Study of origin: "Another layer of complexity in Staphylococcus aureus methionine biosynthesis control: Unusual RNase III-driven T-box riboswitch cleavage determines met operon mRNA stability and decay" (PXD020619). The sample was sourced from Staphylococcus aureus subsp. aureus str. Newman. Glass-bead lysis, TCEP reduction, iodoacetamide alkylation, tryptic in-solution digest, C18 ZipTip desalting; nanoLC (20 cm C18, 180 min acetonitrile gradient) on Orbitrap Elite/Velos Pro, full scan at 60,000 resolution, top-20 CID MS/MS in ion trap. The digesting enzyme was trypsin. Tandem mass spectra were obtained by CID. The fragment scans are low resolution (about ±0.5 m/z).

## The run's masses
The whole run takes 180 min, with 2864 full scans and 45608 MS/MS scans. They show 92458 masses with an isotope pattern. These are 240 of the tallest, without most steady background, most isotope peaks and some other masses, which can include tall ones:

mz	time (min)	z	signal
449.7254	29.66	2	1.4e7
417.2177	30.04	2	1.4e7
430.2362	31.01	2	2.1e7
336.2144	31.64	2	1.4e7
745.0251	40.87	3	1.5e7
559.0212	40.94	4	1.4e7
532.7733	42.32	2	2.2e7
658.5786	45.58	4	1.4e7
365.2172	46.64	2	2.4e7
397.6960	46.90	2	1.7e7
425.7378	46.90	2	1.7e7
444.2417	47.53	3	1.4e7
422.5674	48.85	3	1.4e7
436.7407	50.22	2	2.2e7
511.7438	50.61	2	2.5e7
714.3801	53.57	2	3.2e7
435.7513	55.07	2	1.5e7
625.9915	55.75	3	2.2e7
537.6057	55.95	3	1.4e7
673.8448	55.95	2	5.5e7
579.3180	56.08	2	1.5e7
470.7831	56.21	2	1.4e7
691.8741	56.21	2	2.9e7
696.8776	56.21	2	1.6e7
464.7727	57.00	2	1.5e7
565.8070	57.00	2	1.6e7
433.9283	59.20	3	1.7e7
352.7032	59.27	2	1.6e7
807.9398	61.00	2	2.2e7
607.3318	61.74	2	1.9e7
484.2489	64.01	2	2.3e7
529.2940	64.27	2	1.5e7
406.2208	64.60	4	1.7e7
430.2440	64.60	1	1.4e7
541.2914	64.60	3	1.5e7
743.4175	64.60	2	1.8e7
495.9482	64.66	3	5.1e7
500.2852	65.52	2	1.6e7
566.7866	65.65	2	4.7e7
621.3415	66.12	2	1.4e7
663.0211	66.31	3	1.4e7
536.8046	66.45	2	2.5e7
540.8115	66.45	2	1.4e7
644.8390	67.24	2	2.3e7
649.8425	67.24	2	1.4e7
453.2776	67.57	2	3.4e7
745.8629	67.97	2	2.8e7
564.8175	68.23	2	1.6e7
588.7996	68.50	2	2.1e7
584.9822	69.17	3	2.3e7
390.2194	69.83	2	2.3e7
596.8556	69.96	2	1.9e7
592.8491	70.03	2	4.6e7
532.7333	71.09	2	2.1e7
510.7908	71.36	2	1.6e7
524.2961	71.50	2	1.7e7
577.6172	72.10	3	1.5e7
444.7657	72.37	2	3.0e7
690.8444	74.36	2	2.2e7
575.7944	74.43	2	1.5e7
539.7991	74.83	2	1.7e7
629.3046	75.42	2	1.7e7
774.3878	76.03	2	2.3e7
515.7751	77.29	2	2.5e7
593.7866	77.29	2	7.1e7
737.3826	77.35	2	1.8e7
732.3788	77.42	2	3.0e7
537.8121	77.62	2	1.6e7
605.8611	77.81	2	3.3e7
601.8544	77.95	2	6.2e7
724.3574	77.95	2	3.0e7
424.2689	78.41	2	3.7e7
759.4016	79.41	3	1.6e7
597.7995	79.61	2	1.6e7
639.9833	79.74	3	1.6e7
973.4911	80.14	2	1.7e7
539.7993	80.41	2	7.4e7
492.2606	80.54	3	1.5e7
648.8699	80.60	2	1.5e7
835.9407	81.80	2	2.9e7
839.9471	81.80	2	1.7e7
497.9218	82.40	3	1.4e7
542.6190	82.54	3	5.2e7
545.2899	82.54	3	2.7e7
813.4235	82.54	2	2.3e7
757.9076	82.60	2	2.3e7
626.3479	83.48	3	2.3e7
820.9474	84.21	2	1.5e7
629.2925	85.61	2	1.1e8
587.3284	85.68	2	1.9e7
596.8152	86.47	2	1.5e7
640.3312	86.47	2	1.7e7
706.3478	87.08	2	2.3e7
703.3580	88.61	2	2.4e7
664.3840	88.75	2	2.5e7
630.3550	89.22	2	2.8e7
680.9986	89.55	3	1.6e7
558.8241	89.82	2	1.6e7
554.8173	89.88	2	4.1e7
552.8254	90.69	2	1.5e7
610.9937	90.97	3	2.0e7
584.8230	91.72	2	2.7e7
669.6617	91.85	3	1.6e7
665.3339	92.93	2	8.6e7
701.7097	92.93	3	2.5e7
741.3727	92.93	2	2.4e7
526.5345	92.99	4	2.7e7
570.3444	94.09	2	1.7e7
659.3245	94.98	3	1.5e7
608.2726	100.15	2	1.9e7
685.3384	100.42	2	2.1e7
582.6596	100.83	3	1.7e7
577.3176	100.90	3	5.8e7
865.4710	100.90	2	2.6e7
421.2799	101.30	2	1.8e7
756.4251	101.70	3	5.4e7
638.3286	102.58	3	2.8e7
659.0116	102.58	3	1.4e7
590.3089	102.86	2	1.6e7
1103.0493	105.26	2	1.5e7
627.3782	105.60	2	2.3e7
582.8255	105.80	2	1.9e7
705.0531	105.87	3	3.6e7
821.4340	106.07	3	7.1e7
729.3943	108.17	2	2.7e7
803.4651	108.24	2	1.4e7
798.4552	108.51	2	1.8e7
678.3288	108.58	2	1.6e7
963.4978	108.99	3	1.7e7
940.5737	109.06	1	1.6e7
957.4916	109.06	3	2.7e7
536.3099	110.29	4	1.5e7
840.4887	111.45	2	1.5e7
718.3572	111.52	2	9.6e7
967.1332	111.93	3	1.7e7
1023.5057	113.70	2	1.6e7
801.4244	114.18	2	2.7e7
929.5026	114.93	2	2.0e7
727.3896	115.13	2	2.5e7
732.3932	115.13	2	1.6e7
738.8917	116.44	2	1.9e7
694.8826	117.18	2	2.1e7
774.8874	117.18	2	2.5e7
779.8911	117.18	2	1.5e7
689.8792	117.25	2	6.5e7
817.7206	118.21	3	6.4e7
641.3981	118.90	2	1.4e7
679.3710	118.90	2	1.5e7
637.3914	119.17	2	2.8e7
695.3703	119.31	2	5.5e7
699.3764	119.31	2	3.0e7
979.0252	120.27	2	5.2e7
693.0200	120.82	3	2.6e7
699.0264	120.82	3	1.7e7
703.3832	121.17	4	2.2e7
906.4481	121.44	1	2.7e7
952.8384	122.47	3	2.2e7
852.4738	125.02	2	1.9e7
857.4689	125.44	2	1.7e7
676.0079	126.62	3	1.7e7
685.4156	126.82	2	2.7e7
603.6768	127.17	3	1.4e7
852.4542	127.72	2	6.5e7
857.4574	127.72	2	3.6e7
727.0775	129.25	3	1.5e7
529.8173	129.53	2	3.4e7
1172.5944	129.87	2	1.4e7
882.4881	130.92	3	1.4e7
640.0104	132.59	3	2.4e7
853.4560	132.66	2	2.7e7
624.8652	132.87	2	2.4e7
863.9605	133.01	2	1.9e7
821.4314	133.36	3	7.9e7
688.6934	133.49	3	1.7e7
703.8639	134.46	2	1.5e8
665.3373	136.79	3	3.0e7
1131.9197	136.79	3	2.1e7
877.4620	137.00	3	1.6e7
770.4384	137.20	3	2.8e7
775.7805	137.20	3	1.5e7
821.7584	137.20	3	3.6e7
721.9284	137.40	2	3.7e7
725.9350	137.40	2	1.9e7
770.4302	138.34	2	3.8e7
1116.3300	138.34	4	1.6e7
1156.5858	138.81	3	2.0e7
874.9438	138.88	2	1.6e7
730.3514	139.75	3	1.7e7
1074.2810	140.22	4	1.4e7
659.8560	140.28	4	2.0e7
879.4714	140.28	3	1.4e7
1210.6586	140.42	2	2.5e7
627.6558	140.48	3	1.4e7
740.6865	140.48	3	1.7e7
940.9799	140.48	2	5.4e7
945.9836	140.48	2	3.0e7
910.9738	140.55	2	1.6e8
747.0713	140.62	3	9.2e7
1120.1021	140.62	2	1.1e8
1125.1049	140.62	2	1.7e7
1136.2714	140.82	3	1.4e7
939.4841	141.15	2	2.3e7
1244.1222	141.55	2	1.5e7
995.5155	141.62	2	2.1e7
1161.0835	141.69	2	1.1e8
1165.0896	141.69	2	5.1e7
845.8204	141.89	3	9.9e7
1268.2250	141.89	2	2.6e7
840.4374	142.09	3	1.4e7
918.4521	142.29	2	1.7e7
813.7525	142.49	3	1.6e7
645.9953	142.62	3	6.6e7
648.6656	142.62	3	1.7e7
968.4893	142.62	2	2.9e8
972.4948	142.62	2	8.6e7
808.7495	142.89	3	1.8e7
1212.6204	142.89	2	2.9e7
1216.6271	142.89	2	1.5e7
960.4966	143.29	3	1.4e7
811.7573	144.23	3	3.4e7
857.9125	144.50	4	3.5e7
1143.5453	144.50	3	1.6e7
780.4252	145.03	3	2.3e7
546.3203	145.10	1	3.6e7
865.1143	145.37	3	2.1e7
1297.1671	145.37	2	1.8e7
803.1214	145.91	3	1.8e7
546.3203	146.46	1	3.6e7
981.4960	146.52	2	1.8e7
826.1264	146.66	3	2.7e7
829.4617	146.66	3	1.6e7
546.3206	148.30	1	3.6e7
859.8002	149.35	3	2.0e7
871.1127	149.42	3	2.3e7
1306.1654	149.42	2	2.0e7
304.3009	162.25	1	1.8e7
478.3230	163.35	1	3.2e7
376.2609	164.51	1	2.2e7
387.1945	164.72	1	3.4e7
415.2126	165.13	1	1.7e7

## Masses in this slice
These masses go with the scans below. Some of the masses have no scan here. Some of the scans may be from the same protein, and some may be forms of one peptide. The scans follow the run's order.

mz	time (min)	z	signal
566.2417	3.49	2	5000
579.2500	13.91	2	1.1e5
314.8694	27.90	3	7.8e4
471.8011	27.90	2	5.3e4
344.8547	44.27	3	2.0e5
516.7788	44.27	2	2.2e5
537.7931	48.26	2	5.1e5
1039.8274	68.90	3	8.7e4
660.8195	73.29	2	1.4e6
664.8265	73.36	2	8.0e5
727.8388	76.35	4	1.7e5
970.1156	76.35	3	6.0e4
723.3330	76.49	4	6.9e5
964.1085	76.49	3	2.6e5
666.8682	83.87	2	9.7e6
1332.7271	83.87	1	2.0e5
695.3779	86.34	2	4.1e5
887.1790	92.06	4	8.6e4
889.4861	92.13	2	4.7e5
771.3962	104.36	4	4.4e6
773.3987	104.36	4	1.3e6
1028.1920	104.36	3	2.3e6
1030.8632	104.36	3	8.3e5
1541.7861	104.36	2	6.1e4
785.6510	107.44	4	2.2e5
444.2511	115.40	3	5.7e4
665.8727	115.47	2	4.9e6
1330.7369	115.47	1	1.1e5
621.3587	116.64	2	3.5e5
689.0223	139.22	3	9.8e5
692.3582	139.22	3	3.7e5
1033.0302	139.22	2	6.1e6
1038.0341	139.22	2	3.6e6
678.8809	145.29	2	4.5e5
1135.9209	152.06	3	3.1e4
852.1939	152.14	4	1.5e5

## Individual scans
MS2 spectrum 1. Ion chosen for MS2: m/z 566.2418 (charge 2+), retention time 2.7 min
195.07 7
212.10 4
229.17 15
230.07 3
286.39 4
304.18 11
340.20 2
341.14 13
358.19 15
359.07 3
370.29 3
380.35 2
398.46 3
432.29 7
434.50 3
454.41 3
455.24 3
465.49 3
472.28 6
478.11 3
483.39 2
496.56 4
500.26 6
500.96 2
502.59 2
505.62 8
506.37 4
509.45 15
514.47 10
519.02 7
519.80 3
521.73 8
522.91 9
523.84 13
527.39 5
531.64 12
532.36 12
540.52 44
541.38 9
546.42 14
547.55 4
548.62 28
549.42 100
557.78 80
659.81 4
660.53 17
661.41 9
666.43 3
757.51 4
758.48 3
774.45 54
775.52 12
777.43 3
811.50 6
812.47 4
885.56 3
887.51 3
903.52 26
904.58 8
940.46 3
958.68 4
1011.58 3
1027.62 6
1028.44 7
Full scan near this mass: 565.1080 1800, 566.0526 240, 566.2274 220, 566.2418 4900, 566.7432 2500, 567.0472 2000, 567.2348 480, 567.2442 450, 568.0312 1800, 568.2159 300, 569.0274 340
Candidates:
* NNENNNQER, 0.99
Marked peaks:
304.18 → y2
432.29 → y3
546.42 → y4
660.53 → y5
774.45 → y6
903.52 → y7
509.45 → y8++
229.17 → b2
358.19 → b3
472.28 → b4
757.51 → y6-NH3
885.56 → y7-H2O
212.10 → b2-NH3
340.20 → b3-H2O
341.14 → b3-NH3
940.46 → b8-NH3
359.07 → b3 M+1
547.55 → y4 M+1
661.41 → y5 M+1
775.52 → y6 M+1
904.58 → y7 M+1

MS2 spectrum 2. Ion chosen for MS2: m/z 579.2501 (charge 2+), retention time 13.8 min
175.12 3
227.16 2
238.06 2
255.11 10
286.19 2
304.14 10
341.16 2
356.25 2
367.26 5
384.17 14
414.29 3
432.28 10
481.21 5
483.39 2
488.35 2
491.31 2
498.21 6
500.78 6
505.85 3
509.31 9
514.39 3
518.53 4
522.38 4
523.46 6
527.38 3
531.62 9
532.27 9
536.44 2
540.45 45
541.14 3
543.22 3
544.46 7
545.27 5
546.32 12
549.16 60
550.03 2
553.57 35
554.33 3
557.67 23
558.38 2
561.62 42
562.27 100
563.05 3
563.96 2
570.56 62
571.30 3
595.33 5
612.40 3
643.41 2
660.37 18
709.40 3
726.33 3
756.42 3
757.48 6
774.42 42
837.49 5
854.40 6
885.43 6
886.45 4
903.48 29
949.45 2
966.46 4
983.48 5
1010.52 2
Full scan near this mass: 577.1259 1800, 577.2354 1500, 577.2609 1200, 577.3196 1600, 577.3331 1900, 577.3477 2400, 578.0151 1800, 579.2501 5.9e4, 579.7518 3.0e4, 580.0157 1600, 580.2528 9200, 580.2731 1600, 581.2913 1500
Against scan 1, the neutral mass is about 26.02 Da heavier. The peaks in common include scan 1's y2, y3, y4, y5, y6, y7 and y8++. Moved by the same mass: scan 1's b2 to 255.11, b3 to 384.17, b4 to 498.21.
Candidates:
* [Delta:H(2)C(2)]-NNENNNQER, 0.80
Marked peaks:
175.12 → y1
304.14 → y2
432.28 → y3
546.32 → y4
660.37 → y5
774.42 → y6
903.48 → y7
509.31 → y8++
255.11 → b2
384.17 → b3
498.21 → b4
612.40 → b5
726.33 → b6
854.40 → b7
983.48 → b8
286.19 → y2-H2O
414.29 → y3-H2O
643.41 → y5-NH3
756.42 → y6-H2O
885.43 → y7-H2O
238.06 → b2-NH3
367.26 → b3-NH3
481.21 → b4-NH3
595.33 → b5-NH3
709.40 → b6-NH3
966.46 → b8-NH3
227.16 → a2
356.25 → a3
570.56 → precursor-H2O++

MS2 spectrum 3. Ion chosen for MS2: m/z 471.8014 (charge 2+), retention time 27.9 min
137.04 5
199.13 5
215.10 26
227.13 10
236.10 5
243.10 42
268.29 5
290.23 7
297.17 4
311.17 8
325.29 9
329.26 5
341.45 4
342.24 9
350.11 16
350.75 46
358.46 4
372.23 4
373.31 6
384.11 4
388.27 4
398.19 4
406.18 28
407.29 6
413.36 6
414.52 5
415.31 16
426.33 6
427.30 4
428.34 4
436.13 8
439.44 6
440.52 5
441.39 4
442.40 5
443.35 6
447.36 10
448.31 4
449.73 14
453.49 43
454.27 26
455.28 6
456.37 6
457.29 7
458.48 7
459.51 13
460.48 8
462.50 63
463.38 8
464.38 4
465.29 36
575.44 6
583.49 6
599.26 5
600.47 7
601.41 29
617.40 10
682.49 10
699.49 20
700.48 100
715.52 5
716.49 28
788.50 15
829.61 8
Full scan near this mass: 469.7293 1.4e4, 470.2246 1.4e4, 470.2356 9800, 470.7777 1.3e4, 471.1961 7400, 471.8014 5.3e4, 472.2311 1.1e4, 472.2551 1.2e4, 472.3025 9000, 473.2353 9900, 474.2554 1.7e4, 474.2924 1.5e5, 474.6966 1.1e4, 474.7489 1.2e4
Candidates:
* LEVK[Label:13C(6)15N(2)]PNVK[Label:13C(6)15N(2)], 0.99
Marked peaks:
465.29 → y4
601.41 → y5
700.48 → y6
350.75 → y6++
829.61 → y7
415.31 → y7++
243.10 → b2
342.24 → b3
575.44 → b5
788.50 → b7
682.49 → y6-H2O
215.10 → a2
462.50 → precursor-H2O++

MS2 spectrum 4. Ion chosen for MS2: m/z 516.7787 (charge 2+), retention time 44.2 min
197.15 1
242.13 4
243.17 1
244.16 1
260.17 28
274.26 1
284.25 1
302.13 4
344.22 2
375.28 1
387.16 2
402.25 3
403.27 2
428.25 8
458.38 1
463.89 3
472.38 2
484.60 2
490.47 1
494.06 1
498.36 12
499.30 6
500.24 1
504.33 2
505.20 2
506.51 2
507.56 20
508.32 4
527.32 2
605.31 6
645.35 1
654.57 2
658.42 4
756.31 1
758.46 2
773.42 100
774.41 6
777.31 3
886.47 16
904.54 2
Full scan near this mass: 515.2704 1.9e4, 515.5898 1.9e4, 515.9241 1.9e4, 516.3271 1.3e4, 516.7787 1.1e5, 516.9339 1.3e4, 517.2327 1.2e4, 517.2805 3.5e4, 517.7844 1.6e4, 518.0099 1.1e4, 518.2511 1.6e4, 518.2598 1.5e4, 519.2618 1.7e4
Candidates:
* VRGDVMDLK, 0.99
Marked peaks:
260.17 → y2
506.51 → y4
605.31 → y5
777.31 → y7
428.25 → b4
658.42 → b6
773.42 → b7
886.47 → b8
242.13 → y2-H2O
507.56 → precursor-H2O++
774.41 → b7 M+1

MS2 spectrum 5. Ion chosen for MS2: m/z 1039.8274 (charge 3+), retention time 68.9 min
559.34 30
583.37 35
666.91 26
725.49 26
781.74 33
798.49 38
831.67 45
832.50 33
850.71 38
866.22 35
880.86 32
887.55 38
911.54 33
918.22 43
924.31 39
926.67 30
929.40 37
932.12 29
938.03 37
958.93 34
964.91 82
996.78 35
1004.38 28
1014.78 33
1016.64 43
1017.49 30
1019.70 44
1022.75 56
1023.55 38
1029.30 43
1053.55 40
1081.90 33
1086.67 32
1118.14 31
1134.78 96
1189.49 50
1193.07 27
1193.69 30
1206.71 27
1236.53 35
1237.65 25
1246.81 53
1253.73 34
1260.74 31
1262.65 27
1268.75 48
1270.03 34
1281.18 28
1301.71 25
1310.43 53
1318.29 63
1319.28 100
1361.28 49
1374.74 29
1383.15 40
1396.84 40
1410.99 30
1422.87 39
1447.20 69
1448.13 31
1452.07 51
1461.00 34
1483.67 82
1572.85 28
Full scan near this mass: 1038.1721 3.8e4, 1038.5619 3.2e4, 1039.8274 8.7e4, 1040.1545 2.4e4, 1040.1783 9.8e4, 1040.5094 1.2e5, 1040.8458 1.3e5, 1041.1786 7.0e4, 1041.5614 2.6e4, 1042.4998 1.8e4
Candidates:
* VKAGEYSDC[Carbamidomethyl]HDADLVVIC[Carbamidomethyl]AGAAQKPGETR, 0.90
Marked peaks:
559.34 → y5
1014.78 → y10
1134.78 → y21++
1262.65 → b11
781.74 → b14++
880.86 → b16++

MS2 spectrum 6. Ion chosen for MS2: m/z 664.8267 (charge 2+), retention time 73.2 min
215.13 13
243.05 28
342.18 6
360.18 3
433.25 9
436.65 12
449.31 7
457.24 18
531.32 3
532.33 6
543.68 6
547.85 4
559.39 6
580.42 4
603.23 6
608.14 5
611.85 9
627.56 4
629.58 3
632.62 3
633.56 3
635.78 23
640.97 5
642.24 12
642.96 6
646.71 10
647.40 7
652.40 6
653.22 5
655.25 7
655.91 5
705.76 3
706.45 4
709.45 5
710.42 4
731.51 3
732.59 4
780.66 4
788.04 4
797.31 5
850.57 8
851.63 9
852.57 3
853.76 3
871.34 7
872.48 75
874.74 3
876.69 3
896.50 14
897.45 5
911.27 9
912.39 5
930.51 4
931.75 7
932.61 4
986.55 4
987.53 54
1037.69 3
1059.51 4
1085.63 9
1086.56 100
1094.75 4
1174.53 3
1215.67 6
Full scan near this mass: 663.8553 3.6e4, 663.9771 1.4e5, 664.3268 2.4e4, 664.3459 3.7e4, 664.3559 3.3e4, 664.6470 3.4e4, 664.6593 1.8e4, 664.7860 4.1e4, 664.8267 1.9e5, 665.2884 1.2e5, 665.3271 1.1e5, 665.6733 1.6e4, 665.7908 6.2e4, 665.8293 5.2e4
Candidates:
* IEVDPQDVYDK[Label:13C(6)15N(2)], 0.99
Marked peaks:
433.25 → y3
532.33 → y4
647.40 → y5
872.48 → y7
436.65 → y7++
987.53 → y8
1086.56 → y9
1215.67 → y10
243.05 → b2
342.18 → b3
457.24 → b4
797.31 → b7
896.50 → b8
1059.51 → b9
1174.53 → b10
215.13 → a2
655.91 → precursor-H2O++
897.45 → b8 M+1

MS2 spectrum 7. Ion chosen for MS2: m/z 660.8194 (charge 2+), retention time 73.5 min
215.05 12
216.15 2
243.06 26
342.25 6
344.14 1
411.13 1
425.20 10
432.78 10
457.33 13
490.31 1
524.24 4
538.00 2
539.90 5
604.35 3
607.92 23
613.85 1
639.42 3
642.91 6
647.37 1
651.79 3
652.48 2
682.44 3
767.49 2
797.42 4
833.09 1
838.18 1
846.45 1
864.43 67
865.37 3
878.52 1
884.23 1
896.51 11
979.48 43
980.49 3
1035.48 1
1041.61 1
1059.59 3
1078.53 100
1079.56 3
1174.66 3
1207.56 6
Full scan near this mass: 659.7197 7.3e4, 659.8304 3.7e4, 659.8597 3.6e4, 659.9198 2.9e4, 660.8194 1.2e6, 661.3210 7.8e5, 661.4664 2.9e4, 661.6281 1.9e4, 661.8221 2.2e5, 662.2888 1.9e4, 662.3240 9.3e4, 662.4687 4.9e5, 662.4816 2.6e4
Relative to scan 6, the neutral mass is about 8.01 Da lighter. Shared peaks include that scan's b2, b3, b4, b7, b8, b9 and b10. Shifted by that mass, divided by the ion's charge: that scan's y3 to 425.20, y4 to 524.24, y5 to 639.42, y7 to 864.43, y7++ to 432.78.
Candidates:
* IEVDPQDVYDK, 0.99
Marked peaks:
425.20 → y3
524.24 → y4
639.42 → y5
864.43 → y7
432.78 → y7++
979.48 → y8
1078.53 → y9
539.90 → y9++
1207.56 → y10
604.35 → y10++
243.06 → b2
342.25 → b3
457.33 → b4
682.44 → b6
797.42 → b7
896.51 → b8
1059.59 → b9
1174.66 → b10
846.45 → y7-H2O
215.05 → a2
651.79 → precursor-H2O++
865.37 → y7 M+1
980.49 → y8 M+1
1079.56 → y9 M+1

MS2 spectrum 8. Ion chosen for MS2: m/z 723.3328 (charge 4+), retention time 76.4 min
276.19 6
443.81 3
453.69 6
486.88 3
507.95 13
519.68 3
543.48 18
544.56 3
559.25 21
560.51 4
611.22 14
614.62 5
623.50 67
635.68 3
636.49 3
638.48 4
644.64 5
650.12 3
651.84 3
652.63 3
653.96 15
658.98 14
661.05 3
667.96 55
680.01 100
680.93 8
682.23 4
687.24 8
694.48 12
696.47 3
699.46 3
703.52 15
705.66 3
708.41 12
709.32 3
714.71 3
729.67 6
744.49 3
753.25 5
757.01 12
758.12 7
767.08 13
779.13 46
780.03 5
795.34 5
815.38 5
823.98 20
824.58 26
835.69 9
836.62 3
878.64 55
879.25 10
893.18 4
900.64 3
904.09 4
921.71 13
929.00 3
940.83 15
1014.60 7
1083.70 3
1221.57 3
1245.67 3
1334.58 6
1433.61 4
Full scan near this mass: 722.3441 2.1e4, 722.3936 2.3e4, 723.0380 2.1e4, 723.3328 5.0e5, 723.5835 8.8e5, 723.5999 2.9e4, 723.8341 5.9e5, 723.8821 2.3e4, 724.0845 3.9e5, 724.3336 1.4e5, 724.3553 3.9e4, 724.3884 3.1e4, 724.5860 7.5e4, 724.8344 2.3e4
Relative to scan 5, this peptide measures about 227.16 Da lighter. The peaks in common include scan 5's y5 and y10. Moved by the same mass, divided by the ion's charge: that scan's b14++ to 667.96 (b12++ here), b16++ to 767.08 (b14++ here).
Candidates:
* AGEYSDC[Carbamidomethyl]HDADLVVIC[Carbamidomethyl]AGAAQKPGETR, 0.99
Marked peaks:
276.19 → y2
559.25 → y5
687.24 → y6
815.38 → y7
443.81 → y8++
1014.60 → y10
543.48 → y11++
1245.67 → y12
623.50 → y12++
680.01 → y13++
729.67 → y14++
779.13 → y15++
835.69 → y16++
893.18 → y17++
703.52 → y20+++
757.01 → y21+++
878.64 → y24+++
921.71 → y25+++
940.83 → y26+++
1221.57 → b11
611.22 → b11++
1334.58 → b12
667.96 → b12++
1433.61 → b13
767.08 → b14++
708.41 → b13-H2O++
507.95 → y10++ or b5

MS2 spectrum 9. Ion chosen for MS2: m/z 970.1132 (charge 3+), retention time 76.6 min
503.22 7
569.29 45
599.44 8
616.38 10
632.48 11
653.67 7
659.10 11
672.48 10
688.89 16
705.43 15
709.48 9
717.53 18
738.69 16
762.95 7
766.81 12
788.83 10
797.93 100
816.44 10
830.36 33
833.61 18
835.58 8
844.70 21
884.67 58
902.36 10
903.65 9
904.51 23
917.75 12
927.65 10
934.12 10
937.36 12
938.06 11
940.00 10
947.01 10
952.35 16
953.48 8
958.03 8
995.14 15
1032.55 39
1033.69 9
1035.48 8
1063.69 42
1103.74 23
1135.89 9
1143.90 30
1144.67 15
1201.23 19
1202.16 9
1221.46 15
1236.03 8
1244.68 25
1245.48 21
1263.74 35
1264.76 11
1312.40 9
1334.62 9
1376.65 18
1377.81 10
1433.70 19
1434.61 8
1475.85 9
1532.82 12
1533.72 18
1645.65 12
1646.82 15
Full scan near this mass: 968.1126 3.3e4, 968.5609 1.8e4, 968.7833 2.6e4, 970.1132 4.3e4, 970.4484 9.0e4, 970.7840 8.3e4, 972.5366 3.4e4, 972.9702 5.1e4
Compared with scan 8, this peptide measures about 18.02 Da heavier. Recurring here: scan 8's b11, b12, b13 and b14++. Moved by the same mass, divided by the ion's charge: scan 8's y6 to 705.43, y7 to 833.61, y10 to 1032.55, y12 to 1263.74, y12++ to 632.48.
Candidates:
* AGEYSDC[Carbamidomethyl]HDADLVVIC[Carbamidomethyl]AGAAQK[Label:13C(6)15N(2)]PGETR[Label:13C(6)15N(4)], 0.99
Marked peaks:
569.29 → y5
705.43 → y6
833.61 → y7
904.51 → y8
1032.55 → y10
1103.74 → y11
1263.74 → y12
632.48 → y12++
1376.65 → y13
688.89 → y13++
1475.85 → y14
738.69 → y14++
844.70 → y16++
995.14 → y19++
1063.69 → y20++
1143.90 → y21++
762.95 → y21+++
1201.23 → y22++
1244.68 → y23++
830.36 → y23+++
884.67 → y24+++
927.65 → y25+++
1035.48 → b9
1221.46 → b11
1334.62 → b12
1433.70 → b13
717.53 → b13++
1532.82 → b14
766.81 → b14++
1645.65 → b15
903.65 → b16++
1312.40 → b25++
816.44 → y7-NH3
902.36 → b8-H2O or y17++
1033.69 → y10 M+1
1264.76 → y12 M+1
1377.81 → y13 M+1
1434.61 → b13 M+1

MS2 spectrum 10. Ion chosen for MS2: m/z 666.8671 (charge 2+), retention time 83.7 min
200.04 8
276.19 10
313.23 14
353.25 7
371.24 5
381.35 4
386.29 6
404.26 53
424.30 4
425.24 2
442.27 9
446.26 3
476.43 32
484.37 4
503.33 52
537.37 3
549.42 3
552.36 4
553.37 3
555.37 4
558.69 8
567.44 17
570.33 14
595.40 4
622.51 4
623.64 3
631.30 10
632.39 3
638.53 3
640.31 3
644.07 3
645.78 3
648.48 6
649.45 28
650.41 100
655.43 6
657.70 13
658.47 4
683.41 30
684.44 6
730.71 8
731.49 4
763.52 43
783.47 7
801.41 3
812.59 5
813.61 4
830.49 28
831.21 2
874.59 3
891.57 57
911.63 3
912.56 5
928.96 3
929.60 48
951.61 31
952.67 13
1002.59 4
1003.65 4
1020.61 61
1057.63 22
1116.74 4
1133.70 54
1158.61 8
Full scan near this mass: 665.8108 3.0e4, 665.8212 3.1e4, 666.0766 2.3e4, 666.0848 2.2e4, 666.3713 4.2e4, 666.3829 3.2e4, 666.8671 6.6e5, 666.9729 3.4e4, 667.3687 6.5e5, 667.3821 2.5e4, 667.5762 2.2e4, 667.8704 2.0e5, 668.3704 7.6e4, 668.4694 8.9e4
Candidates:
* AQIEQIFVQTR, 0.99
Marked peaks:
276.19 → y2
404.26 → y3
503.33 → y4
650.41 → y5
763.52 → y6
891.57 → y7
446.26 → y7++
1020.61 → y8
1133.70 → y9
567.44 → y9++
631.30 → y10++
200.04 → b2
313.23 → b3
442.27 → b4
570.33 → b5
683.41 → b6
830.49 → b7
929.60 → b8
1057.63 → b9
1158.61 → b10
386.29 → y3-H2O
874.59 → y7-NH3
1002.59 → y8-H2O
1116.74 → y9-NH3
424.30 → b4-H2O
552.36 → b5-H2O
812.59 → b7-H2O
911.63 → b8-H2O
912.56 → b8-NH3
655.43 → a6
657.70 → precursor-H2O++
684.44 → b6 M+1

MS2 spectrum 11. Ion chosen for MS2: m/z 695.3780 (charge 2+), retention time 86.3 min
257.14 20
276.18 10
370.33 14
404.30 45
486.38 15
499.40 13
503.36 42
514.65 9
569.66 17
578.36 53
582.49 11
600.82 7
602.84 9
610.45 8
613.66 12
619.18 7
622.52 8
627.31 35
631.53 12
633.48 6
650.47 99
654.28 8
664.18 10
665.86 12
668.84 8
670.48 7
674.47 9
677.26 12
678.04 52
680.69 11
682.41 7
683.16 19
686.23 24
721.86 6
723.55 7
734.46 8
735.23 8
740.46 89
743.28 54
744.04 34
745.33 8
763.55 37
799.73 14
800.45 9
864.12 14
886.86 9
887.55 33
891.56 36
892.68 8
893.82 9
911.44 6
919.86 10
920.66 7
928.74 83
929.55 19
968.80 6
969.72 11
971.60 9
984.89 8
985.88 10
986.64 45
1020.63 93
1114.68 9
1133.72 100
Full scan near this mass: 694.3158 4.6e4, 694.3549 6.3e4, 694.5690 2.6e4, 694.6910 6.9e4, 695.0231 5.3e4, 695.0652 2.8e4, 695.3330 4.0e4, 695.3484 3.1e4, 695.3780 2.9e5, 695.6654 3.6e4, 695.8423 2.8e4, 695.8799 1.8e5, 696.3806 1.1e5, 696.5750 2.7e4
Compared with scan 10, this peptide measures about 57.02 Da heavier. Shared peaks include scan 10's y3, y4, y5, y6, y7, y8, y9 and y10++. Shifted by that mass: that scan's b2 to 257.14, b3 to 370.33, b4 to 499.40, b5 to 627.31, b6 to 740.46.
Candidates:
* [Carbamidomethyl]-AQIEQIFVQTR, 0.85
Marked peaks:
276.18 → y2
404.30 → y3
503.36 → y4
650.47 → y5
763.55 → y6
891.56 → y7
1020.63 → y8
1133.72 → y9
631.53 → y10++
257.14 → b2
370.33 → b3
499.40 → b4
627.31 → b5
740.46 → b6
887.55 → b7
986.64 → b8
1114.68 → b9
486.38 → y4-NH3
633.48 → y5-NH3
622.52 → y10-H2O++
610.45 → b5-NH3
723.55 → b6-NH3
892.68 → y7 M+1

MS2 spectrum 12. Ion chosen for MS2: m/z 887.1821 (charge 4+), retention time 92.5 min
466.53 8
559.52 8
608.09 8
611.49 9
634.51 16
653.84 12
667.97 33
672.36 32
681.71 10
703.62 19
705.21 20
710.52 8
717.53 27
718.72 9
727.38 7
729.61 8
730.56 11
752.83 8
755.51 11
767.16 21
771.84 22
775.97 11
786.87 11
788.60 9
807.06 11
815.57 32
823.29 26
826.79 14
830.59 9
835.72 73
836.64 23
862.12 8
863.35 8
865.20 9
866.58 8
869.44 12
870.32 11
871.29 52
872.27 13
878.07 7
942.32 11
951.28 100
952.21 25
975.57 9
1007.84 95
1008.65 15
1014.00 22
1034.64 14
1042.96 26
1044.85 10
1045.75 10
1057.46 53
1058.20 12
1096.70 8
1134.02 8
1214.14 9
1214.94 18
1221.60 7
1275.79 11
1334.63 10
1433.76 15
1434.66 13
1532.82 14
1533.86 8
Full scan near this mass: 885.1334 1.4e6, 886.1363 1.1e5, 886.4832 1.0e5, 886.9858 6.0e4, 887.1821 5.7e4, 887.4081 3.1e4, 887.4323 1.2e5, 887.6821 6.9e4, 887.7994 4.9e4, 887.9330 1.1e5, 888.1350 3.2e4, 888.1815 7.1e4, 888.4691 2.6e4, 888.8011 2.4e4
Compared with scan 8, the neutral mass is about 655.40 Da heavier. Shared peaks include that scan's b11, b11++, b12, b12++, b13 and b14++. Shifted by that mass, divided by the ion's charge: that scan's y5 to 1214.94 (y11 here), y8++ to 771.84 (y14++ here), y11++ to 871.29 (y17++ here), y12++ to 951.28 (y18++ here), y13++ to 1007.84 (y19++ here).
Candidates:
* AGEYSDC[Carbamidomethyl]HDADLVVIC[Carbamidomethyl]AGAAQKPGETRLDLVSK, 0.99
Marked peaks:
830.59 → y7
466.53 → y8++
559.52 → y10++
1214.94 → y11
608.09 → y11++
771.84 → y14++
807.06 → y15++
835.72 → y16++
871.29 → y17++
951.28 → y18++
1007.84 → y19++
1057.46 → y20++
975.57 → y27+++
1014.00 → y28+++
1221.60 → b11
611.49 → b11++
1334.63 → b12
667.97 → b12++
1433.76 → b13
717.53 → b13++
1532.82 → b14
767.16 → b14++
1034.64 → b29+++
826.79 → y16-H2O++
862.12 → y17-H2O++
942.32 → y18-H2O++
672.36 → y19+++ or y12++
1434.66 → b13 M+1
1533.86 → b14 M+1

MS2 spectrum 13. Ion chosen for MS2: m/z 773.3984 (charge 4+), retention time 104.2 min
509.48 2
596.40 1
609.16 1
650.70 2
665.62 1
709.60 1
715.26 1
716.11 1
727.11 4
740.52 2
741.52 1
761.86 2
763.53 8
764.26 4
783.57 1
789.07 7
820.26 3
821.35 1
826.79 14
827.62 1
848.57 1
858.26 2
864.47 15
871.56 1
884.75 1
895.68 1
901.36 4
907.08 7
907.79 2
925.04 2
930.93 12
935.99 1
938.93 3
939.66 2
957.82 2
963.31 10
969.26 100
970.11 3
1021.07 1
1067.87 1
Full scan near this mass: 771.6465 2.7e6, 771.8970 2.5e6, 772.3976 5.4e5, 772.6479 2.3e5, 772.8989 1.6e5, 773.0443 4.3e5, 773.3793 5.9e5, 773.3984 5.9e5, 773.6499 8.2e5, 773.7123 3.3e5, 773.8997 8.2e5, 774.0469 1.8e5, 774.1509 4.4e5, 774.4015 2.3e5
Candidates:
* SVDAQIIGEHGDTELPVWSHANIAGQPLK[Label:13C(6)15N(2)], 0.90
Marked peaks:
763.53 → y14++
509.48 → y14+++
820.26 → y15++
789.07 → y22+++
826.79 → y23+++
864.47 → y24+++
907.08 → y25+++
930.93 → y26+++
969.26 → y27+++
963.31 → y27-NH3+++ or y27-H2O+++

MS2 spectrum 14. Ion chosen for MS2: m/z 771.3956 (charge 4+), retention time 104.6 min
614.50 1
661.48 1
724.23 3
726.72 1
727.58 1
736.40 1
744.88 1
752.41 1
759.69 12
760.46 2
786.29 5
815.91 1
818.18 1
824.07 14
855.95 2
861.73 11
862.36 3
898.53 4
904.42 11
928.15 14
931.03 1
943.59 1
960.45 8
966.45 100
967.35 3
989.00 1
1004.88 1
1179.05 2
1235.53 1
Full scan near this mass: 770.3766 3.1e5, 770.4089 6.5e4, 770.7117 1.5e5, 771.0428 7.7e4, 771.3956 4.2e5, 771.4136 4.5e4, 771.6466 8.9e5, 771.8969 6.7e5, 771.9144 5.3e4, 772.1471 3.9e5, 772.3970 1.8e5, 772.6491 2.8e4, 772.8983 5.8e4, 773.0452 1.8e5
Against scan 13, this peptide measures about 8.01 Da lighter. Shifted by that mass, divided by the ion's charge: that scan's y14++ to 759.69, y24+++ to 861.73, y25+++ to 904.42, y26+++ to 928.15, y27+++ to 966.45.
Candidates:
* SVDAQIIGEHGDTELPVWSHANIAGQPLK, 0.99
Marked peaks:
759.69 → y14++
724.23 → y20+++
861.73 → y24+++
904.42 → y25+++
928.15 → y26+++
966.45 → y27+++
824.07 → y23+++ or b23+++

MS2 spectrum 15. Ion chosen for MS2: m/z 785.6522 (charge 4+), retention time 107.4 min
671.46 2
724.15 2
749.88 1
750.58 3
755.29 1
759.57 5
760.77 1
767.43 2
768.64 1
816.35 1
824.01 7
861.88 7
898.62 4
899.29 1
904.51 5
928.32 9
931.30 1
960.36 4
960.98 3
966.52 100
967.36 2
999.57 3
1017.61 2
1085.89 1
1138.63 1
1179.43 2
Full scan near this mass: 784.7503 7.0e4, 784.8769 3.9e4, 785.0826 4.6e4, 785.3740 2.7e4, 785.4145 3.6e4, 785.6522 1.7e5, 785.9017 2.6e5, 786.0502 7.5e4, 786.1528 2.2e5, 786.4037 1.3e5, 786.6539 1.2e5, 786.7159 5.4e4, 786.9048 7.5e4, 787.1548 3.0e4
Candidates:
* [Carbamidomethyl]-SVDAQIIGEHGDTELPVWSHANIAGQPLK, 0.25
Marked peaks:
759.57 → y14++
824.01 → y23+++
966.52 → y27+++
750.58 → y14-H2O++

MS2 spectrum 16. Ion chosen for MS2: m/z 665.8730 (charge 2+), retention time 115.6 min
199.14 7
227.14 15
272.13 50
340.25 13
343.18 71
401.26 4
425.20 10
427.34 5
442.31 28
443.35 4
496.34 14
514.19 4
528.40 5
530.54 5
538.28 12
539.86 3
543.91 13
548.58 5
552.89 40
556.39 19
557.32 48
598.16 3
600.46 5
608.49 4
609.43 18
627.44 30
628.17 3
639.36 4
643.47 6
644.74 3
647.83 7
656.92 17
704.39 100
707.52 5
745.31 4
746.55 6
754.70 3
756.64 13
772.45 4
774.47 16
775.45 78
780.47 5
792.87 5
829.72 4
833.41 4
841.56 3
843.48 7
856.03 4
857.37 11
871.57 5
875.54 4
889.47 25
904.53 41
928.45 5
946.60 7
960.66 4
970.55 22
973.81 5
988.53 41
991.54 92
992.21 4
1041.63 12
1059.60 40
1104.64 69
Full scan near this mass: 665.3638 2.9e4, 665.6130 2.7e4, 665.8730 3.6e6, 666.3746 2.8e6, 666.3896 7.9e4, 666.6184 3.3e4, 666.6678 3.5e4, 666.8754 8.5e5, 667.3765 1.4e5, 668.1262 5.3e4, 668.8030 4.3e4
Candidates:
* LLLSEAFDVAPR, 0.99
Marked peaks:
272.13 → y2
343.18 → y3
442.31 → y4
557.32 → y5
704.39 → y6
775.45 → y7
904.53 → y8
991.54 → y9
496.34 → y9++
1104.64 → y10
552.89 → y10++
227.14 → b2
340.25 → b3
427.34 → b4
556.39 → b5
627.44 → b6
774.47 → b7
889.47 → b8
988.53 → b9
1059.60 → b10
425.20 → y4-NH3
543.91 → y10-H2O++
538.28 → b5-H2O
871.57 → b8-H2O
970.55 → b9-H2O
1041.63 → b10-H2O
199.14 → a2
528.40 → a5
746.55 → a7
960.66 → a9
609.43 → y11++ or b6-H2O
656.92 → precursor-H2O++
443.35 → y4 M+1

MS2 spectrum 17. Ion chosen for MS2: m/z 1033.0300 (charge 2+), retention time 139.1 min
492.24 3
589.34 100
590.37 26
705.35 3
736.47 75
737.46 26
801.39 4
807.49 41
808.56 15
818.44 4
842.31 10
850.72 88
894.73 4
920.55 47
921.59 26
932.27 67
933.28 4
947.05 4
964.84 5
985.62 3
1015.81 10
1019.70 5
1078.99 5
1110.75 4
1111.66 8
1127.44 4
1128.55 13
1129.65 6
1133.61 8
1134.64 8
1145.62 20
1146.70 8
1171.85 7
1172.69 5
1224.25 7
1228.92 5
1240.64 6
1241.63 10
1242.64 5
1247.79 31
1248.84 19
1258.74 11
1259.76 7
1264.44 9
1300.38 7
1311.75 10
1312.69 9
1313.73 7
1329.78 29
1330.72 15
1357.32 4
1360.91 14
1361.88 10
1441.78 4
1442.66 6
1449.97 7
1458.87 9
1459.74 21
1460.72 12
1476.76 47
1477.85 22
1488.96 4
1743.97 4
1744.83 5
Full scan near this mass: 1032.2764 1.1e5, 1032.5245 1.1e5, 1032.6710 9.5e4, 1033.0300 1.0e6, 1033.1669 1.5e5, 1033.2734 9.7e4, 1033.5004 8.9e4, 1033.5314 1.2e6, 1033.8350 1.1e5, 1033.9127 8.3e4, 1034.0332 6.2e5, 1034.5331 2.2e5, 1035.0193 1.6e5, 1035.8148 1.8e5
Candidates:
* SDYPNQINNVLAFPGIFR, 0.99
Marked peaks:
492.24 → y4
589.34 → y5
736.47 → y6
807.49 → y7
920.55 → y8
1019.70 → y9
1133.61 → y10
1247.79 → y11
1360.91 → y12
1488.96 → y13
850.72 → y15++
705.35 → b6
818.44 → b7
1145.62 → b10
1258.74 → b11
1329.78 → b12
1476.76 → b13
1743.97 → b16
801.39 → b7-NH3
1127.44 → b10-H2O
1128.55 → b10-NH3
1240.64 → b11-H2O
1241.63 → b11-NH3
1311.75 → b12-H2O
1458.87 → b13-H2O
1459.74 → b13-NH3
932.27 → y16++ or b8
590.37 → y5 M+1
737.46 → y6 M+1
808.56 → y7 M+1
921.59 → y8 M+1
1129.65 → b10-NH3 M+1
1146.70 → b10 M+1
1242.64 → b11-NH3 M+1
1248.84 → y11 M+1
1259.76 → b11 M+1
1330.72 → b12 M+1
1361.88 → y12 M+1
1460.72 → b13-NH3 M+1
1477.85 → b13 M+1
1744.83 → b16 M+1

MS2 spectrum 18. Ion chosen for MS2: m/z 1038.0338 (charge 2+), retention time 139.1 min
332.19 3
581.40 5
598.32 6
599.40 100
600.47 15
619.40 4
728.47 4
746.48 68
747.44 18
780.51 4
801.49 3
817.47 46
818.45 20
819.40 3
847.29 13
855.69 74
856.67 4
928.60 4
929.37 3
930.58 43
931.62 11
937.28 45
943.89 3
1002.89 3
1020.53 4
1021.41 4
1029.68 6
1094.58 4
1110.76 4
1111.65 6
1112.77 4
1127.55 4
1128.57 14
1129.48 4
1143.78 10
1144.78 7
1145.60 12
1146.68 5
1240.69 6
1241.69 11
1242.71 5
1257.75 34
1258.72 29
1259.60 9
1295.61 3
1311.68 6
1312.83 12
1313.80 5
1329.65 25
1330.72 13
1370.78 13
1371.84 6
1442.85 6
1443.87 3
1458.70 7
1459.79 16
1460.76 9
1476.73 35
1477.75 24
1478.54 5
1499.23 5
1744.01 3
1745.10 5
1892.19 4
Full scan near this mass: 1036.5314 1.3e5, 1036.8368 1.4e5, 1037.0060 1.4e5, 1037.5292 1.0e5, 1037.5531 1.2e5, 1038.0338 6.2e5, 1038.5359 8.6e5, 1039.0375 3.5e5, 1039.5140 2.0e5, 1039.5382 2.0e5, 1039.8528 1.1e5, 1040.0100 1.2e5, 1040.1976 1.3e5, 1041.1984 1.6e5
Relative to scan 17, this peptide measures about 10.01 Da heavier. Shared peaks include scan 17's b7, b10, b12, b13 and b16. Shifted by that mass: that scan's y5 to 599.40, y6 to 746.48, y7 to 817.47, y8 to 930.58, y9 to 1029.68.
Candidates:
* SDYPNQINNVLAFPGIFR[Label:13C(6)15N(4)], 0.99
Marked peaks:
332.19 → y2
599.40 → y5
746.48 → y6
817.47 → y7
930.58 → y8
1029.68 → y9
1143.78 → y10
1257.75 → y11
1370.78 → y12
855.69 → y15++
937.28 → y16++
818.45 → b7
1145.60 → b10
1329.65 → b12
1476.73 → b13
1744.01 → b16
581.40 → y5-H2O
728.47 → y6-H2O
801.49 → b7-NH3
1127.55 → b10-H2O
1128.57 → b10-NH3
1241.69 → b11-NH3
1311.68 → b12-H2O
1458.70 → b13-H2O
1459.79 → b13-NH3
600.47 → y5 M+1
747.44 → y6 M+1
819.40 → b7 M+1
931.62 → y8 M+1
1129.48 → b10-NH3 M+1
1144.78 → y10 M+1
1146.68 → b10 M+1
1242.71 → b11-NH3 M+1
1330.72 → b12 M+1
1371.84 → y12 M+1
1460.76 → b13-NH3 M+1
1477.75 → b13 M+1

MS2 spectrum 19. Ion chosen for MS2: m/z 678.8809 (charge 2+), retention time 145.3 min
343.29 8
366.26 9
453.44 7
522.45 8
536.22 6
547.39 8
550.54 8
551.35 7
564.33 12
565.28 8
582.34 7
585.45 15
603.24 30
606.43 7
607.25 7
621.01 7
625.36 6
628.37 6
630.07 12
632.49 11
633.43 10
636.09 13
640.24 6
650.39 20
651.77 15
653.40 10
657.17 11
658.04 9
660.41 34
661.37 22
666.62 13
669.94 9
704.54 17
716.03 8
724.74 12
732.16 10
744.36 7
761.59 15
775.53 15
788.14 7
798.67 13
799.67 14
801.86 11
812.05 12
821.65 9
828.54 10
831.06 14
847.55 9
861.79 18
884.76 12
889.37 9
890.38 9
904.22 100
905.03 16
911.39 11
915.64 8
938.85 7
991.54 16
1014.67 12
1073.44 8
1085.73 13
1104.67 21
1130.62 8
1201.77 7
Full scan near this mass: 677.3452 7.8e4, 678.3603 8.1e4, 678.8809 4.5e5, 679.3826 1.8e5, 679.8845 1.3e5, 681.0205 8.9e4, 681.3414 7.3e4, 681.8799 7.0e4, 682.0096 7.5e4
Against scan 16, the neutral mass is about 26.02 Da heavier. Recurring here: that scan's y3, y6, y7, y9 and y10. Moved by the same mass: scan 16's b3 to 366.26, b4 to 453.44, b5 to 582.34, b6 to 653.40, b8 to 915.64.
Candidates:
* [Delta:H(2)C(2)]-LLLSEAFDVAPR, 0.85
Marked peaks:
343.29 → y3
704.54 → y6
775.53 → y7
991.54 → y9
1104.67 → y10
366.26 → b3
453.44 → b4
582.34 → b5
653.40 → b6
915.64 → b8
1014.67 → b9
1085.73 → b10
669.94 → precursor-H2O++

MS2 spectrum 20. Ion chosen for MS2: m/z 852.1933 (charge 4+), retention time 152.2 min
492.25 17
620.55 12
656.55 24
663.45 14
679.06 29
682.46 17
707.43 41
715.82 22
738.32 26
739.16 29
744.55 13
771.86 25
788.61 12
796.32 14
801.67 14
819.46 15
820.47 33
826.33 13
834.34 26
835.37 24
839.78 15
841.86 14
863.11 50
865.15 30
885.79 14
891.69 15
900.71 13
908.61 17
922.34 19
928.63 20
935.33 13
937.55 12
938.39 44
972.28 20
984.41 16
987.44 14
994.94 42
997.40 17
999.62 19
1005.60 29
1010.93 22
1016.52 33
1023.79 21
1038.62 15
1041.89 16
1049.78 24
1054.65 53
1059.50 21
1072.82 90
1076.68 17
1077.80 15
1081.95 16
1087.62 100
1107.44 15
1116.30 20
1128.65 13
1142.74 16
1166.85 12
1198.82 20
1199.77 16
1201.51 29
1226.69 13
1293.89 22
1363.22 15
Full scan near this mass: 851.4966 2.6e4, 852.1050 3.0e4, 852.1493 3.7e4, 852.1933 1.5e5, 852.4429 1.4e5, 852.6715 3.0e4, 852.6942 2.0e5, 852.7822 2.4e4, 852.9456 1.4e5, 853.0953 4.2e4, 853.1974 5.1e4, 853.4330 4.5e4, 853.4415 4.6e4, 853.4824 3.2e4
Candidates:
* DKIEGSLEEVVKDADVFIGVSVANALSQDMVK, 0.99
Marked peaks:
492.25 → y4
620.55 → y5
707.43 → y6
820.47 → y7
891.69 → y8
1005.60 → y9
1076.68 → y10
938.39 → b17++
994.94 → b18++
1072.82 → b20++
1116.30 → b21++
1201.51 → b23++
1293.89 → b25++
863.11 → b25+++
1054.65 → b30+++
1087.62 → b31+++
1077.80 → y10 M+1

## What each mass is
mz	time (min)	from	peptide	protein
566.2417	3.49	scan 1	NNENNNQER	asp23
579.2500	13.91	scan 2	[Delta:H(2)C(2)]-NNENNNQER (uncertain)	asp23, if the peptide is right
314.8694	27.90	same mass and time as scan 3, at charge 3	LEVK[Label:13C(6)15N(2)]PNVK[Label:13C(6)15N(2)]	maeB
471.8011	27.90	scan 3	LEVK[Label:13C(6)15N(2)]PNVK[Label:13C(6)15N(2)]	maeB
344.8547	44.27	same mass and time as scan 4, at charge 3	VRGDVMDLK	ldh1
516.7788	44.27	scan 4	VRGDVMDLK	ldh1
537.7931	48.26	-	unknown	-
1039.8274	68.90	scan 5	VKAGEYSDC[Carbamidomethyl]HDADLVVIC[Carbamidomethyl]AGAAQKPGETR	ldh1
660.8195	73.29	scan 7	IEVDPQDVYDK	maeB
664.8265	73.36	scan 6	IEVDPQDVYDK[Label:13C(6)15N(2)]	maeB
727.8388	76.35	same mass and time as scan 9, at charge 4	AGEYSDC[Carbamidomethyl]HDADLVVIC[Carbamidomethyl]AGAAQK[Label:13C(6)15N(2)]PGETR[Label:13C(6)15N(4)]	ldh1
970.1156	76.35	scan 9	AGEYSDC[Carbamidomethyl]HDADLVVIC[Carbamidomethyl]AGAAQK[Label:13C(6)15N(2)]PGETR[Label:13C(6)15N(4)]	ldh1
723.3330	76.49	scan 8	AGEYSDC[Carbamidomethyl]HDADLVVIC[Carbamidomethyl]AGAAQKPGETR	ldh1
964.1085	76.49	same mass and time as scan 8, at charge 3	AGEYSDC[Carbamidomethyl]HDADLVVIC[Carbamidomethyl]AGAAQKPGETR	ldh1
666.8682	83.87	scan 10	AQIEQIFVQTR	ldh1
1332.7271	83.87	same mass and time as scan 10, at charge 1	AQIEQIFVQTR	ldh1
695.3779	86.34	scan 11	[Carbamidomethyl]-AQIEQIFVQTR	ldh1
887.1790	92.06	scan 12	AGEYSDC[Carbamidomethyl]HDADLVVIC[Carbamidomethyl]AGAAQKPGETRLDLVSK	ldh1
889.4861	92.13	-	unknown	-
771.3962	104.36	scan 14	SVDAQIIGEHGDTELPVWSHANIAGQPLK	ldh1
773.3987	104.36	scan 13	SVDAQIIGEHGDTELPVWSHANIAGQPLK[Label:13C(6)15N(2)]	ldh1
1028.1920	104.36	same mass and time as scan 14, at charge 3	SVDAQIIGEHGDTELPVWSHANIAGQPLK	ldh1
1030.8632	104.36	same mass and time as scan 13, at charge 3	SVDAQIIGEHGDTELPVWSHANIAGQPLK[Label:13C(6)15N(2)]	ldh1
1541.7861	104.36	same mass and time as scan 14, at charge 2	SVDAQIIGEHGDTELPVWSHANIAGQPLK	ldh1
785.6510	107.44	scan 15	[Carbamidomethyl]-SVDAQIIGEHGDTELPVWSHANIAGQPLK (only a guess)	ldh1, if the peptide is right
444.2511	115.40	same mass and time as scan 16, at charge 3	LLLSEAFDVAPR	ldh1
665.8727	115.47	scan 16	LLLSEAFDVAPR	ldh1
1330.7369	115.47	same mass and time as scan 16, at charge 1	LLLSEAFDVAPR	ldh1
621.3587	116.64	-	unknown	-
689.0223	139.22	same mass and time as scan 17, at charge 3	SDYPNQINNVLAFPGIFR	maeB
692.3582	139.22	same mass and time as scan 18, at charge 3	SDYPNQINNVLAFPGIFR[Label:13C(6)15N(4)]	maeB
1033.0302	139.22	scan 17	SDYPNQINNVLAFPGIFR	maeB
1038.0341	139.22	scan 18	SDYPNQINNVLAFPGIFR[Label:13C(6)15N(4)]	maeB
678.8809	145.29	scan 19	[Delta:H(2)C(2)]-LLLSEAFDVAPR	ldh1
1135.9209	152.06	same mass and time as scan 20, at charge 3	DKIEGSLEEVVKDADVFIGVSVANALSQDMVK	maeB
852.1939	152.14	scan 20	DKIEGSLEEVVKDADVFIGVSVANALSQDMVK	maeB

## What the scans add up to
- Scans 3, 6, 7, 17, 18 and 20: 4 peptides of NADP-dependent malic enzyme (maeB, A0A380ELF0). These scans cover residues 37-44, 261-292, 328-345 and 410-420 of its 428 residues.
- Scans 4, 5, 8, 9, 10, 11, 12, 13, 14, 16 and 19: 7 peptides of L-lactate dehydrogenase 1 (ldh1, A6QDL6). These scans cover residues 44-52, 64-98, 158-198 and 209-219 of its 317 residues. Scan 15 may belong here too.